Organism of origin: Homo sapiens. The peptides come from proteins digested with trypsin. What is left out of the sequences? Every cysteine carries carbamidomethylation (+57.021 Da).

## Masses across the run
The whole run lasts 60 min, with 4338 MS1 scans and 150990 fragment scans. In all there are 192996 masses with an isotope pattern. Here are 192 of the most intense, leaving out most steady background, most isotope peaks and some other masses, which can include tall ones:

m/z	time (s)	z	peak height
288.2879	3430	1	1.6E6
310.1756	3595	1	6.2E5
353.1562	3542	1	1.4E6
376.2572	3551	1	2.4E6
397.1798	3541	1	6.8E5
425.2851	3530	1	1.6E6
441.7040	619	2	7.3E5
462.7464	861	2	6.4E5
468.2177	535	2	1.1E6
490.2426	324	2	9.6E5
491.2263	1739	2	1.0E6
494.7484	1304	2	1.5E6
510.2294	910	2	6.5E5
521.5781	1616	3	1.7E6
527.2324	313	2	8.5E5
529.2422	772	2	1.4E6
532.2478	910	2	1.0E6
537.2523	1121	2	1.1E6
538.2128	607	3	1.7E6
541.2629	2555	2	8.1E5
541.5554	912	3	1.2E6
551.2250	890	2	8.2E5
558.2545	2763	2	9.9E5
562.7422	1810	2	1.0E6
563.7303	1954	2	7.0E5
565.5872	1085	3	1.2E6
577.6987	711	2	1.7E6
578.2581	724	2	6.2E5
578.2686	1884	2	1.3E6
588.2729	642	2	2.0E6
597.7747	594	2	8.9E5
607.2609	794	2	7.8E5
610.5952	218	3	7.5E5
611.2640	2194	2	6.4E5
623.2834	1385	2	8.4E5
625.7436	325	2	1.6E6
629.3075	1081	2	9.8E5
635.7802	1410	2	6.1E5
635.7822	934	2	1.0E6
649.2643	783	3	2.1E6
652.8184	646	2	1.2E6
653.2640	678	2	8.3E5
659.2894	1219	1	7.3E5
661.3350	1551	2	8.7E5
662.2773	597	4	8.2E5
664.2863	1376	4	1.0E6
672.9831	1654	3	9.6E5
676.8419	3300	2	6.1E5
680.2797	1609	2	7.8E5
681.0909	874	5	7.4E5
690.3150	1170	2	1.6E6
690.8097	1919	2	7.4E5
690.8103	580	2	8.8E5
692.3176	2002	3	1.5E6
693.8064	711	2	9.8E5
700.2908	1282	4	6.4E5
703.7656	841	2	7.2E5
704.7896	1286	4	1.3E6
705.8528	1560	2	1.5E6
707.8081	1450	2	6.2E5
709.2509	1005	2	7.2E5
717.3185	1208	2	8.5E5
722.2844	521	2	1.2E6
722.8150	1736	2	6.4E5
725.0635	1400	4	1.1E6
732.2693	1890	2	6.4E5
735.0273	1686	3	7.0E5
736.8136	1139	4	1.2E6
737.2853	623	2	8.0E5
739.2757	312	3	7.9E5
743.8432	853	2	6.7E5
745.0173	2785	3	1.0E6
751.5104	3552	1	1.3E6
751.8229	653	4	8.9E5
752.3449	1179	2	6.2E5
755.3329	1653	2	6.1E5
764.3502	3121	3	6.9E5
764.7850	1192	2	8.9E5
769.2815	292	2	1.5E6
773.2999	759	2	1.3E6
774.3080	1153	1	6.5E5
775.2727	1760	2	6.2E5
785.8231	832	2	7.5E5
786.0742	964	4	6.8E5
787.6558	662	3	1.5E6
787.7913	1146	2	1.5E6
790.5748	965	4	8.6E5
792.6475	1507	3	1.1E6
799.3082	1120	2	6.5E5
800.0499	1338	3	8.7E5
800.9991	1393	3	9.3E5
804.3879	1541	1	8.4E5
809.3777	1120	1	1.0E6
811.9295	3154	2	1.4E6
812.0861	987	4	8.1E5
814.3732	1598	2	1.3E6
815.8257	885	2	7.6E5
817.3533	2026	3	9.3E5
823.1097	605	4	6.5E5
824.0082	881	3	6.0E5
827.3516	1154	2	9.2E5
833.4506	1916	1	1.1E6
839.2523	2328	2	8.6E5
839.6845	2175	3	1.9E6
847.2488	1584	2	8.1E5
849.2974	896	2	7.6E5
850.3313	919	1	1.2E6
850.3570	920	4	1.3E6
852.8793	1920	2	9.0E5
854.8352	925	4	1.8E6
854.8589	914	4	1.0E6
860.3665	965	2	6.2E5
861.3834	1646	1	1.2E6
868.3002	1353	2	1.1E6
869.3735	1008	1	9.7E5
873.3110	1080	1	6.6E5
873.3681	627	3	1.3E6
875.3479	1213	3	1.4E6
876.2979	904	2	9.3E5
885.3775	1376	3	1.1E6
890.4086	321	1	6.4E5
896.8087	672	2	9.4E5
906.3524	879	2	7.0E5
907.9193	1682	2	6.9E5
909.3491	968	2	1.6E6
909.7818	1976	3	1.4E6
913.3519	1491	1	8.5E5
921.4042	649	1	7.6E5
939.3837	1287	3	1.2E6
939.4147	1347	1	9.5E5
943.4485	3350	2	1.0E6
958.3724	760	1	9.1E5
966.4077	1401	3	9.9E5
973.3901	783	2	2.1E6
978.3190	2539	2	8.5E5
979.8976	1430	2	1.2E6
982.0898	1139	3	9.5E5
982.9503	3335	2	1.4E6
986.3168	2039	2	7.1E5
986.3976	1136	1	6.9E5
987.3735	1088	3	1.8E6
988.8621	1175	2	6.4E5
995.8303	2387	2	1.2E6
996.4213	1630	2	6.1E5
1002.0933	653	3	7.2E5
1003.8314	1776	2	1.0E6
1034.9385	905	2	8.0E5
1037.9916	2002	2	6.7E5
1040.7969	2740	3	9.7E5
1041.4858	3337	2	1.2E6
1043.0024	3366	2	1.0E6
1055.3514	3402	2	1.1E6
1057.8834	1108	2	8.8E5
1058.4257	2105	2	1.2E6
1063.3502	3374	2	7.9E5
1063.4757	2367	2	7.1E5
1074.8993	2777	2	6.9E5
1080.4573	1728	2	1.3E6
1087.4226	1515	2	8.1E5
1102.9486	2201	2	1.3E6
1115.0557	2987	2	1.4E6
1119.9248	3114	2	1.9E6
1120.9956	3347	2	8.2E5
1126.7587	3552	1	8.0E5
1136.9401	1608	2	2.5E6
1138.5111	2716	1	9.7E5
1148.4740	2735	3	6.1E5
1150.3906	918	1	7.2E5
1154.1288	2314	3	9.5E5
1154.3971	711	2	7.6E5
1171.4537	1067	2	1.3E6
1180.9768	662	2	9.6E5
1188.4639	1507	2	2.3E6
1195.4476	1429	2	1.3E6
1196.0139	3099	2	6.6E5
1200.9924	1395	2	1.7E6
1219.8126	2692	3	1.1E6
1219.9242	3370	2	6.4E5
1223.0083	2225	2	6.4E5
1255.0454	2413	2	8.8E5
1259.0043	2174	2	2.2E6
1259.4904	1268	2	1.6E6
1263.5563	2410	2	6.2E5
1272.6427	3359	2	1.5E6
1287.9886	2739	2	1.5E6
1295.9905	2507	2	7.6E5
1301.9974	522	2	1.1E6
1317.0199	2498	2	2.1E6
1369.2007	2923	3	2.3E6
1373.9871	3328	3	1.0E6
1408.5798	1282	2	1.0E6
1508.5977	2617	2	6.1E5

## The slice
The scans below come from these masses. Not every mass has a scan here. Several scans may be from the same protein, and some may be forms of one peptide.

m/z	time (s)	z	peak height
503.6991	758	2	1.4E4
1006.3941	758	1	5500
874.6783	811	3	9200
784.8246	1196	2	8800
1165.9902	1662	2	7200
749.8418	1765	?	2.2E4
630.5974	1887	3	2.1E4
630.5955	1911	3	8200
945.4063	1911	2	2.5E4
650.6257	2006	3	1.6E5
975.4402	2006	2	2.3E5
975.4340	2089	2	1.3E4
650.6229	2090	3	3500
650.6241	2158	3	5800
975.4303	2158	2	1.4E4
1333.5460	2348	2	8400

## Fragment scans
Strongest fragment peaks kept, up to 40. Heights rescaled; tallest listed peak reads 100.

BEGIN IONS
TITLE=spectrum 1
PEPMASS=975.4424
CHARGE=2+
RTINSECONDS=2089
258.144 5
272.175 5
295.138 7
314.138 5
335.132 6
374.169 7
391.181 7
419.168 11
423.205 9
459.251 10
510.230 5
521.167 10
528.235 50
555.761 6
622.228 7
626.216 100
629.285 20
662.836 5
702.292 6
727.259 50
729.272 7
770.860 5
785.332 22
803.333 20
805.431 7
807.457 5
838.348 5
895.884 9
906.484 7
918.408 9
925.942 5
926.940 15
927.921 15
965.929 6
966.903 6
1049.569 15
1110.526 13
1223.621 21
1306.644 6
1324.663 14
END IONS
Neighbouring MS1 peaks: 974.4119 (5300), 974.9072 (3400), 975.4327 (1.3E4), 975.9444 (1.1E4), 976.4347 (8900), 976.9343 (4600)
Interpretation: SGHHPGETPPLITPGS(ph)AQS (0.85)
From: FXYD domain-containing ion transport regulator 3 (FXYD3, Q14802)
Interpreted peaks: y4-98 (374.169), y6-98 (528.235), b11^2 (555.761), y6 (626.216), y7-98 (629.285), b13^2 (662.836), b7 (702.292), y7 (727.259), b8-18 (785.332), b8 (803.333), y11-98 (1049.569), b11 (1110.526), b12 (1223.621), b13-18 (1306.644), b13 (1324.663)

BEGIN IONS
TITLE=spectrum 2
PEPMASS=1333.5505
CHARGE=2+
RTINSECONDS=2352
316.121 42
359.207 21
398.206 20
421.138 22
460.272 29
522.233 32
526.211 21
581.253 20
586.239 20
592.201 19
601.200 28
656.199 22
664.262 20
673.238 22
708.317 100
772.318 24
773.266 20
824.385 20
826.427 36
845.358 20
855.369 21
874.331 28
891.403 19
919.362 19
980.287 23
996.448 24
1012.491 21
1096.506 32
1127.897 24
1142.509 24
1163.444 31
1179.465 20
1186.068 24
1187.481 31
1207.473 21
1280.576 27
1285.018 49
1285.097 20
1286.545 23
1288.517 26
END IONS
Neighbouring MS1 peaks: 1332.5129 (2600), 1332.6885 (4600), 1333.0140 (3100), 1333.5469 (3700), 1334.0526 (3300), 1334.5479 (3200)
Interpretation: ASNLEGESNSSET(ph)PSTSTVWGGTCK (0.20) or ASNLEGESNSS(ph)ETPSTSTVWGGTCK (0.15) or ASNLEGESNS(ph)SETPSTSTVWGGTCK (0.10) or ASNLEGES(ph)NSSETPSTSTVWGGTCK (0.05)
From: S1 RNA-binding domain-containing protein 1 (SRBD1, Q8N5C6), if the peptide is right
Interpreted peaks under the best match: y5 (522.233), y6 (708.317), y16-17^2 (874.331), y8-17 (891.403), y10 (1096.506), b12-18 (1187.481), y12 (1280.576), b13-98 (1288.517)

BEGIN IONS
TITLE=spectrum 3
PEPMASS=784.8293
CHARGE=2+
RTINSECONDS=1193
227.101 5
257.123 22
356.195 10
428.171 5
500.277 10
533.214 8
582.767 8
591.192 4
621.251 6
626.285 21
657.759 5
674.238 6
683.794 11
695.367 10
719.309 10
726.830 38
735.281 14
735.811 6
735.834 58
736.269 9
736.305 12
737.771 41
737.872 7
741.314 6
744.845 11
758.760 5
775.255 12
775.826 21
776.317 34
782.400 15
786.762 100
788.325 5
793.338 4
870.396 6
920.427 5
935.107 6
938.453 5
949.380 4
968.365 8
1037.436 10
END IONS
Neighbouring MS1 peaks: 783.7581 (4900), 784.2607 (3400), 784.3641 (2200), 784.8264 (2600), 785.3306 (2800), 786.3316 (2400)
Interpretation: SDDSKSS(ph)SPELVTH (0.50) or SDDSKS(ph)SSPELVTH (0.45)
From: Rho GTPase-activating protein 1 (ARHGAP1, Q07960)
Interpreted peaks under the best match: y2 (257.123), y3 (356.195), b5 (533.214), y10^2 (582.767), y11^2 (626.285), y12^2 (683.794), y6 (695.367), precursor-98^2 (735.834), y13^2 (741.314), precursor-18^2 (775.826), precursor-17^2 (776.317), y7 (782.400), y9-98 (938.453), y8 (949.380)

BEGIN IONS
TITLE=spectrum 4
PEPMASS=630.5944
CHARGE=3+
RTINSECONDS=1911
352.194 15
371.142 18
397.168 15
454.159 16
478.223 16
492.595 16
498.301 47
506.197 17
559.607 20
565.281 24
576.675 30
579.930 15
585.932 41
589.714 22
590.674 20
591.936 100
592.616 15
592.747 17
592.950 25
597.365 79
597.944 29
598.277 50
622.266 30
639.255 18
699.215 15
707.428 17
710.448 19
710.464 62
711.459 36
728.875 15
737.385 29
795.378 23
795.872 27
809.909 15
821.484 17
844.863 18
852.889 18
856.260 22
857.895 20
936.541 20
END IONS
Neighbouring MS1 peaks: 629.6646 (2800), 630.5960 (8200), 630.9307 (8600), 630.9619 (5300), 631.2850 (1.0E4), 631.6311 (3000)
Interpretation: SDDS(ph)KSSS(ph)PELVTHLK (0.25) or SDDSKS(ph)SS(ph)PELVTHLK (0.15) or SDDSKSS(ph)S(ph)PELVTHLK (0.15) or SDDS(ph)KSS(ph)SPELVTHLK (0.10)
From: Rho GTPase-activating protein 1 (ARHGAP1, Q07960), if the peptide is right
Interpreted peaks under the best match: internal-THL (352.194), y4 (498.301), b10^2 (590.674), y5 (597.365), y6 (710.448), y14-98^2 (795.378), y14-98^2 iso1 (795.872), y7-18 (821.484), y15-98^2 (852.889), b8-98 (856.260), y8 (936.541)

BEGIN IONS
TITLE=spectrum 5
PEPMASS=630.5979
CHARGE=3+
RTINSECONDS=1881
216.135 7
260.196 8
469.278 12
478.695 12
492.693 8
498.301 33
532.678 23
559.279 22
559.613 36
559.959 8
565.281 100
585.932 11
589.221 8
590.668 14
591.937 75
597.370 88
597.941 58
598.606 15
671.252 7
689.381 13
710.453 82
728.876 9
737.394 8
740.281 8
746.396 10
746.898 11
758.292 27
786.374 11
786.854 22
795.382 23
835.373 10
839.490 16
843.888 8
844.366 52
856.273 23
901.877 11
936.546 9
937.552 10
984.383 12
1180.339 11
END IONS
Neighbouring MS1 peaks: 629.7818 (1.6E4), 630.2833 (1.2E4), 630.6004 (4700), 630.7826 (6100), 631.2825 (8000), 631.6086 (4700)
Interpretation: SDDSKS(ph)SS(ph)PELVTHLK (0.30) or SDDSKSS(ph)S(ph)PELVTHLK (0.25) or SDDS(ph)KSSS(ph)PELVTHLK (0.15) or SDDSKS(ph)S(ph)SPELVTHLK (0.15)
From: Rho GTPase-activating protein 1 (ARHGAP1, Q07960)
Interpreted peaks under the best match: internal-SK (216.135), y2 (260.196), y4 (498.301), b10^2 (590.668), y5 (597.370), precursor-98^3 (597.941), y6 (710.453), y13^2 (786.854), y14-98^2 (795.382), y7 (839.490), y14^2 (844.366), b8-98 (856.273), y15^2 (901.877), y8 (936.546), b10 (1180.339)

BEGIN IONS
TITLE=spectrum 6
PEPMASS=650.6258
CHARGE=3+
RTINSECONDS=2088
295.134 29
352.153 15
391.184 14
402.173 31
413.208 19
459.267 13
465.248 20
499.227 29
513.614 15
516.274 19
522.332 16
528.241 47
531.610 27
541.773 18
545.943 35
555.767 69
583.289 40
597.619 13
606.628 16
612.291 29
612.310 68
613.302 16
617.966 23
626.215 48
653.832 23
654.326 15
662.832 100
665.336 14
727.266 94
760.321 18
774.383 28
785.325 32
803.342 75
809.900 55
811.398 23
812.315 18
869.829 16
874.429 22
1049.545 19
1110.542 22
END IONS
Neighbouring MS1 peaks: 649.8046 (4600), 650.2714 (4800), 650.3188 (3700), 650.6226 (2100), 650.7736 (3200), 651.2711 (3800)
Same neutral mass as scan 1, at another charge and at about the same time. Recurring here: that scan's b8, b11, b11^2, b13^2, y6 and y7.
Interpretation: SGHHPGETPPLITPGS(ph)AQS (0.85)
From: FXYD domain-containing ion transport regulator 3 (FXYD3, Q14802)
Interpreted peaks: b8^2 (402.173), b10^2 (499.227), y6-98 (528.241), b11^2 (555.767), b12^2 (612.310), precursor-98^3 (617.966), y6 (626.215), b13-18^2 (653.832), b13^2 (662.832), y7 (727.266), b16-98^2 (774.383), b8-18 (785.325), b8 (803.342), b17-98^2 (809.900), y11-98 (1049.545), b11 (1110.542)

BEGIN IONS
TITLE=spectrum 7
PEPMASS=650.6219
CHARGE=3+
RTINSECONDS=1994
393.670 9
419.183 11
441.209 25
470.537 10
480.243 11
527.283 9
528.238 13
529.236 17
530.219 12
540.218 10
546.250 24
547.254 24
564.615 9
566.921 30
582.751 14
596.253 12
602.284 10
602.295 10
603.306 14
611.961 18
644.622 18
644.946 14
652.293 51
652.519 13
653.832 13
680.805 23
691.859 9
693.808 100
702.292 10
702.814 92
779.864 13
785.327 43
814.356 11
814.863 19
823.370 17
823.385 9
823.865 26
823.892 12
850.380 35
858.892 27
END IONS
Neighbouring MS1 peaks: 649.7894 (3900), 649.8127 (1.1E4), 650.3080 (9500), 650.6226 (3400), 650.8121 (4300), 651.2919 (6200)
Interpretation: SGHHPGET(ph)PPLITPGSAQS (0.90)
From: FXYD domain-containing ion transport regulator 3 (FXYD3, Q14802)
Interpreted peaks: b4 (419.183), internal-PGSAQ (441.209), y6-18 (528.238), y6 (546.250), b12-98^2 (603.306), precursor-18^3 (644.622), precursor-17^3 (644.946), b12^2 (652.293), b13-98^2 (653.832), b13-18^2 (693.808), b7 (702.292), b13^2 (702.814), b15^2 (779.864), b8-98 (785.327), b16-18^2 (814.356), b16-18^2 iso1 (814.863), b16^2 (823.370), b16^2 iso1 (823.865), b17^2 (858.892)

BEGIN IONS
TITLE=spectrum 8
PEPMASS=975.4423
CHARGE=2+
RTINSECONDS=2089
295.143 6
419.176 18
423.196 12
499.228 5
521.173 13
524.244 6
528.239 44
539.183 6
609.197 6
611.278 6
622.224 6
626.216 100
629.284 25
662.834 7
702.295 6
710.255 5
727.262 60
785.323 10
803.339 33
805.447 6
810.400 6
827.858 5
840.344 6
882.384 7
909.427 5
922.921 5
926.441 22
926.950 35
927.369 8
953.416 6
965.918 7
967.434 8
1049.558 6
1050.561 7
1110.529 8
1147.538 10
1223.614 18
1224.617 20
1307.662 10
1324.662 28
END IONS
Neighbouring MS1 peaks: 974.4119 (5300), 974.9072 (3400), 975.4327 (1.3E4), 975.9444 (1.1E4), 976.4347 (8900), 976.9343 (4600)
Same precursor as scan 1 and at about the same time. Recurring here: scan 1's b7, b8, b11, b12, b13, b13^2, y6 and y7.
Interpretation: SGHHPGETPPLITPGS(ph)AQS (0.85) or SGHHPGETPPLITPGSAQS(ph) (0.05)
From: FXYD domain-containing ion transport regulator 3 (FXYD3, Q14802)
Interpreted peaks under the best match: b4 (419.176), b10^2 (499.228), internal-PGS(ph)AQ (521.173), y6-98 (528.239), y6-17 (609.197), y6 (626.216), y7-98 (629.284), b13^2 (662.834), b7 (702.295), y7 (727.262), b8-18 (785.323), b8 (803.339), y8 (840.344), b9-18 (882.384), b18^2 (922.921), precursor-98^2 (926.441), precursor-98^2 iso1 (926.950), y11-98 (1049.558), y11-98 iso1 (1050.561), b11 (1110.529), y11 (1147.538), b12 (1223.614), b12 iso1 (1224.617), b13 (1324.662)

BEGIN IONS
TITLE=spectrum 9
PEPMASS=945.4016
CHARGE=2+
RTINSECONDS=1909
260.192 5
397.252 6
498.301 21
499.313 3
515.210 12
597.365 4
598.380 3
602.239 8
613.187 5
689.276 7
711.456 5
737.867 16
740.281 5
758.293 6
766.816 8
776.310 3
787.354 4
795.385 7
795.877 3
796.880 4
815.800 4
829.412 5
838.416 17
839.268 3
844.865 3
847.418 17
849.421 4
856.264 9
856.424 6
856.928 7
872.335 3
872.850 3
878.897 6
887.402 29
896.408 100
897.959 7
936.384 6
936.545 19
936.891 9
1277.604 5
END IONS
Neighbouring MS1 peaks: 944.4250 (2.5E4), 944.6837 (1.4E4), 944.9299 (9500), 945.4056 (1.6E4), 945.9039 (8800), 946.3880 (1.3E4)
Interpretation: SDDS(ph)KSSS(ph)PELVTHLK (0.85)
From: Rho GTPase-activating protein 1 (ARHGAP1, Q07960)
Interpreted peaks: y2 (260.192), y3 (397.252), y4 (498.301), b5-98 (515.210), y5 (597.365), b6-98 (602.239), b5 (613.187), b7-98 (689.276), y13-98^2 (737.867), b14-98^2 (766.816), y14-98^2 (795.385), b14^2 (815.800), b8-98 (856.264), b15^2 (872.335), precursor-98^2 (896.408), precursor-18^2 (936.384), y8 (936.545), precursor-17^2 (936.891), y11 (1277.604)

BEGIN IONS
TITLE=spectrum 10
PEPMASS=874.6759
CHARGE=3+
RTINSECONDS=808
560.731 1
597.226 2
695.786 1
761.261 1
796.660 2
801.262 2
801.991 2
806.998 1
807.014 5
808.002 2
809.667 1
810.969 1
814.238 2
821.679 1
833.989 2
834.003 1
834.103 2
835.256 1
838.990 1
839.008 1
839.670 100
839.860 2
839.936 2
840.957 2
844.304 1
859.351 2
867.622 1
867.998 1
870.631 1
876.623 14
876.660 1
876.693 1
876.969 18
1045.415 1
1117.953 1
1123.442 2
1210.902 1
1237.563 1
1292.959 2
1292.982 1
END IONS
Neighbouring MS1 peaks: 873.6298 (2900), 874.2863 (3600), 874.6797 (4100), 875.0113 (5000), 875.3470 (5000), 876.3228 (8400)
Interpretation: unknown

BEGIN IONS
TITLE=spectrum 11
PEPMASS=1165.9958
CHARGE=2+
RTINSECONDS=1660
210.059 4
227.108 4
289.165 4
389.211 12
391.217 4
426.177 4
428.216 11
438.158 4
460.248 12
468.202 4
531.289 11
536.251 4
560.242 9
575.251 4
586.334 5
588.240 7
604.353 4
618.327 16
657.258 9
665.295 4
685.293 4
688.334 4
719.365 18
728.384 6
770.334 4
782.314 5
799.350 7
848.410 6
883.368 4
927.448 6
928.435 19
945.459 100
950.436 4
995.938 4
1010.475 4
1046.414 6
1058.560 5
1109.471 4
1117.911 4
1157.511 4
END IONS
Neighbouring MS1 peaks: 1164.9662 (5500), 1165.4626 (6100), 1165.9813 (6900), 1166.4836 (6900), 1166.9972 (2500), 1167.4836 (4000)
Interpretation: LEGQCSTES(ph)NSLPETSAANQK (0.40) or LEGQCS(ph)TESNSLPETSAANQK (0.25) or LEGQCSTESNS(ph)LPETSAANQK (0.20) or LEGQCST(ph)ESNSLPETSAANQK (0.10)
From: Serine-rich coiled-coil domain-containing protein 1 (CCSER1, Q9C0I3)
Interpreted peaks under the best match: y3 (389.211), b4 (428.216), y4 (460.248), y5 (531.289), b5 (588.240), y6 (618.327), b6-18 (657.258), y7 (719.365), y8 (848.410), y9-18 (927.448), y9-17 (928.435), y9 (945.459), y19-98^2 (995.938), y10 (1058.560), y20^2 (1109.471)

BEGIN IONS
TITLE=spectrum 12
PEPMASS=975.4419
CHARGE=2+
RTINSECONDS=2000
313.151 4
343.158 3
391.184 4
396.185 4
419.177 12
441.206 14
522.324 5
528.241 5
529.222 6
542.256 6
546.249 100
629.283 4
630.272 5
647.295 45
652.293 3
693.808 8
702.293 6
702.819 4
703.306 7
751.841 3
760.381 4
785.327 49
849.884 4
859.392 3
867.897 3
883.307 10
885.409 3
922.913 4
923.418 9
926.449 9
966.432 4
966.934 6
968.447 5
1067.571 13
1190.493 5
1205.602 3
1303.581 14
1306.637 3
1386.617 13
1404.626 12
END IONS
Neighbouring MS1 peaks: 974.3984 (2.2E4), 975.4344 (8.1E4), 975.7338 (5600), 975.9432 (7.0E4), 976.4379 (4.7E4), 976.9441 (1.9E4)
The same precursor as scan 8. A modification may sit on another residue here, which would move the fragments between the two sites. Shared peaks include scan 8's b4, b7 and b18^2.
Interpretation: SGHHPGET(ph)PPLITPGSAQS (0.90)
From: FXYD domain-containing ion transport regulator 3 (FXYD3, Q14802)
Interpreted peaks: internal-PGSA (313.151), internal-TPGS (343.158), a4 (391.184), b4 (419.177), internal-PGSAQ (441.206), internal-PPLIT (522.324), y6-18 (528.241), y6-17 (529.222), y6 (546.249), y7-18 (629.283), y7-17 (630.272), y7 (647.295), b12^2 (652.293), b13-18^2 (693.808), b7 (702.293), b13^2 (702.819), y8 (760.381), b8-98 (785.327), b17-18^2 (849.884), b8 (883.307), b18^2 (922.913), b18^2 iso1 (923.418), precursor-98^2 (926.449), precursor-18^2 (966.432), precursor-17^2 (966.934), y11 (1067.571), b11 (1190.493), b12-98 (1205.602), b12 (1303.581), b13-18 (1386.617), b13 (1404.626)

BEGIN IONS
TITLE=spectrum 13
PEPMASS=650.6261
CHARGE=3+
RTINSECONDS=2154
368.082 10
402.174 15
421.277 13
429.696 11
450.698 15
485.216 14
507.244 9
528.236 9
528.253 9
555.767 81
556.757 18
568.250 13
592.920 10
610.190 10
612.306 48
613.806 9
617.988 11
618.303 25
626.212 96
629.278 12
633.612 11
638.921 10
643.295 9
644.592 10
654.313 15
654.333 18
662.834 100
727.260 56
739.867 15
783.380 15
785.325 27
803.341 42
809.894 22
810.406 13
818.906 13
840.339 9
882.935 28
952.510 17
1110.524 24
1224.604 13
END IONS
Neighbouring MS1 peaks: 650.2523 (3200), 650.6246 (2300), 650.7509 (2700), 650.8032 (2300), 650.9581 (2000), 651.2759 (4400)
The same precursor as scan 6. A modification may sit on another residue here, which would move the fragments between the two sites. Recurring here: scan 6's b8, b8^2, b11, b11^2, b12^2, b13^2, y6 and y7.
Interpretation: SGHHPGETPPLITPGSAQS(ph) (0.98)
From: FXYD domain-containing ion transport regulator 3 (FXYD3, Q14802)
Interpreted peaks: y3-17 (368.082), b8^2 (402.174), internal-PPLI (421.277), b9^2 (450.698), y6-98 (528.236), b11^2 (555.767), b12^2 (612.306), y6 (626.212), y7-98 (629.278), b13^2 (662.834), y7 (727.260), b15^2 (739.867), b16^2 (783.380), b8-18 (785.325), b8 (803.341), b17-18^2 (809.894), b17^2 (818.906), y8 (840.339), b18^2 (882.935), y10-98 (952.510), b11 (1110.524)

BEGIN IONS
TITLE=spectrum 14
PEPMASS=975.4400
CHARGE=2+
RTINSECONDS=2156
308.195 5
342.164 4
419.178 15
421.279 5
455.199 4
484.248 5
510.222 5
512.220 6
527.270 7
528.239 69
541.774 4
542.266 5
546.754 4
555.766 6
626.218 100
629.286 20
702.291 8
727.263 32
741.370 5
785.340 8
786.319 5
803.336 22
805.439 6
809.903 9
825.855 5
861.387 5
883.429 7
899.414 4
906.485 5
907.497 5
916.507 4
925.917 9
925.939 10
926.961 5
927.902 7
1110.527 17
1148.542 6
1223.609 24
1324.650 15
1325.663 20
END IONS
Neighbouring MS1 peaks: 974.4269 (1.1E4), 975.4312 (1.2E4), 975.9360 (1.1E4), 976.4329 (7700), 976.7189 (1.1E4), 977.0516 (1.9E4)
The same precursor as scan 8. Shared peaks include that scan's b4, b7, b8, b11, b12, b13, y6 and y7.
Interpretation: SGHHPGETPPLITPGS(ph)AQS (0.80) or SGHHPGETPPLITPGSAQS(ph) (0.10)
From: FXYD domain-containing ion transport regulator 3 (FXYD3, Q14802)
Interpreted peaks under the best match: internal-PPL (308.195), b4 (419.178), internal-PPLI (421.279), y6-98 (528.239), b11-18^2 (546.754), b11^2 (555.766), y6 (626.218), y7-98 (629.286), b7 (702.291), y7 (727.263), b8-18 (785.340), b8 (803.336), b17-98^2 (809.903), b11 (1110.527), b12 (1223.609), b13 (1324.650), b13 iso1 (1325.663)

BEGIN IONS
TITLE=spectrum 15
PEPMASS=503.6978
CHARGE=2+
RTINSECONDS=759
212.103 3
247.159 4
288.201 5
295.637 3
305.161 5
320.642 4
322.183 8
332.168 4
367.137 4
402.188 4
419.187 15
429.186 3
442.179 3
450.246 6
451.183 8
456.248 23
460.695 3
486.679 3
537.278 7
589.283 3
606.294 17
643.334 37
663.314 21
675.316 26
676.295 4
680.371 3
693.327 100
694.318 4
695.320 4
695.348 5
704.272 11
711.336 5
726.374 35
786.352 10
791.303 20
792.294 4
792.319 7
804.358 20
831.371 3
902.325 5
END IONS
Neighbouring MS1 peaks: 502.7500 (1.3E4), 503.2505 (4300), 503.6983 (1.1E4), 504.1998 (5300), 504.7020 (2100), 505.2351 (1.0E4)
Interpretation: SQSS(ph)SQFR (0.95)
From: Serine/threonine-protein phosphatase 2A 56 kDa regulatory subunit epsilon isoform (PPP2R5E, Q16537)
Interpreted peaks: y2-17 (305.161), y2 (322.183), y3 (450.246), y7-18^2 (451.183), y4 (537.278), y5-98 (606.294), y6-98 (693.327), y5 (704.272), y6 (791.303), y7-17 (902.325)

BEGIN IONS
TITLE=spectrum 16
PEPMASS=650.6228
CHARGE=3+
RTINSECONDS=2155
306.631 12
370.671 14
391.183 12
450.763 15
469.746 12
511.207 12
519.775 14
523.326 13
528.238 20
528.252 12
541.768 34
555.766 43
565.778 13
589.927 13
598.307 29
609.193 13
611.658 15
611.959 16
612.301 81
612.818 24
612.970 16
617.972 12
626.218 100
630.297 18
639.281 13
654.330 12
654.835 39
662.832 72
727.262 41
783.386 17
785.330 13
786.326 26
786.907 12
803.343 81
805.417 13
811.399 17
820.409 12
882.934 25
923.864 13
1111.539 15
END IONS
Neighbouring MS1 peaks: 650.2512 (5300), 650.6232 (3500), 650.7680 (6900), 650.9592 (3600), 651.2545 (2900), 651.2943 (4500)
Same precursor as scan 6. A modification may sit on another residue here, which would move the fragments between the two sites. Shared peaks include that scan's b8, b11^2, b12^2, b13^2, y6 and y7.
Interpretation: SGHHPGETPPLITPGSAQS(ph) (0.85) or SGHHPGETPPLITPGS(ph)AQS (0.05)
From: FXYD domain-containing ion transport regulator 3 (FXYD3, Q14802)
Interpreted peaks under the best match: y6-98 (528.238), b11^2 (555.766), y6-17 (609.193), b12^2 (612.301), precursor-98^3 (617.972), y6 (626.218), b13^2 (662.832), y7 (727.262), b16^2 (783.386), b8-18 (785.330), b8 (803.343), b18^2 (882.934)

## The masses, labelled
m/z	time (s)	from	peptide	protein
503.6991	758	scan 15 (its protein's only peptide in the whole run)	SQSS(ph)SQFR	PPP2R5E (rests on one peptide)
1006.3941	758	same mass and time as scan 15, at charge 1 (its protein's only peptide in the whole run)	SQSS(ph)SQFR	PPP2R5E (rests on one peptide)
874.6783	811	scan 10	no label	-
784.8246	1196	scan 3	SDDSKSS(ph)SPELVTH (site uncertain)	ARHGAP1
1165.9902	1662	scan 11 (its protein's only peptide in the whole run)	LEGQCSTES(ph)NSLPETSAANQK (site uncertain)	CCSER1 (rests on one peptide)
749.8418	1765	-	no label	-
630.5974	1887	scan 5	SDDSKS(ph)SS(ph)PELVTHLK (site uncertain)	ARHGAP1
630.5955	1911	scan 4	SDDS(ph)KSSS(ph)PELVTHLK (only a guess)	ARHGAP1, if the peptide is right
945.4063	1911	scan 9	SDDS(ph)KSSS(ph)PELVTHLK	ARHGAP1
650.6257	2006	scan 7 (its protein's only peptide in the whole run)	SGHHPGET(ph)PPLITPGSAQS	FXYD3 (rests on one peptide)
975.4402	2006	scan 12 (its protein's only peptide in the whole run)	SGHHPGET(ph)PPLITPGSAQS	FXYD3 (rests on one peptide)
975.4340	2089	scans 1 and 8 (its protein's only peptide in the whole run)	SGHHPGETPPLITPGS(ph)AQS	FXYD3 (rests on one peptide)
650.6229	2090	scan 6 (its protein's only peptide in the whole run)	SGHHPGETPPLITPGS(ph)AQS	FXYD3 (rests on one peptide)
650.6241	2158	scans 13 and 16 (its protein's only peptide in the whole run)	SGHHPGETPPLITPGSAQS(ph)	FXYD3 (rests on one peptide)
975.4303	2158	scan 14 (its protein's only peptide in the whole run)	SGHHPGETPPLITPGS(ph)AQS (site uncertain)	FXYD3 (rests on one peptide)
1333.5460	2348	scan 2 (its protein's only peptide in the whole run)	ASNLEGESNSSET(ph)PSTSTVWGGTCK (only a guess)	SRBD1, if the peptide is right (rests on one peptide)

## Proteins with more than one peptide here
- Scans 3, 5 and 9: 2 peptides of Rho GTPase-activating protein 1 (ARHGAP1, Q07960). These scans cover residues 44-59 of its 439 residues. Scan 4 may belong here too.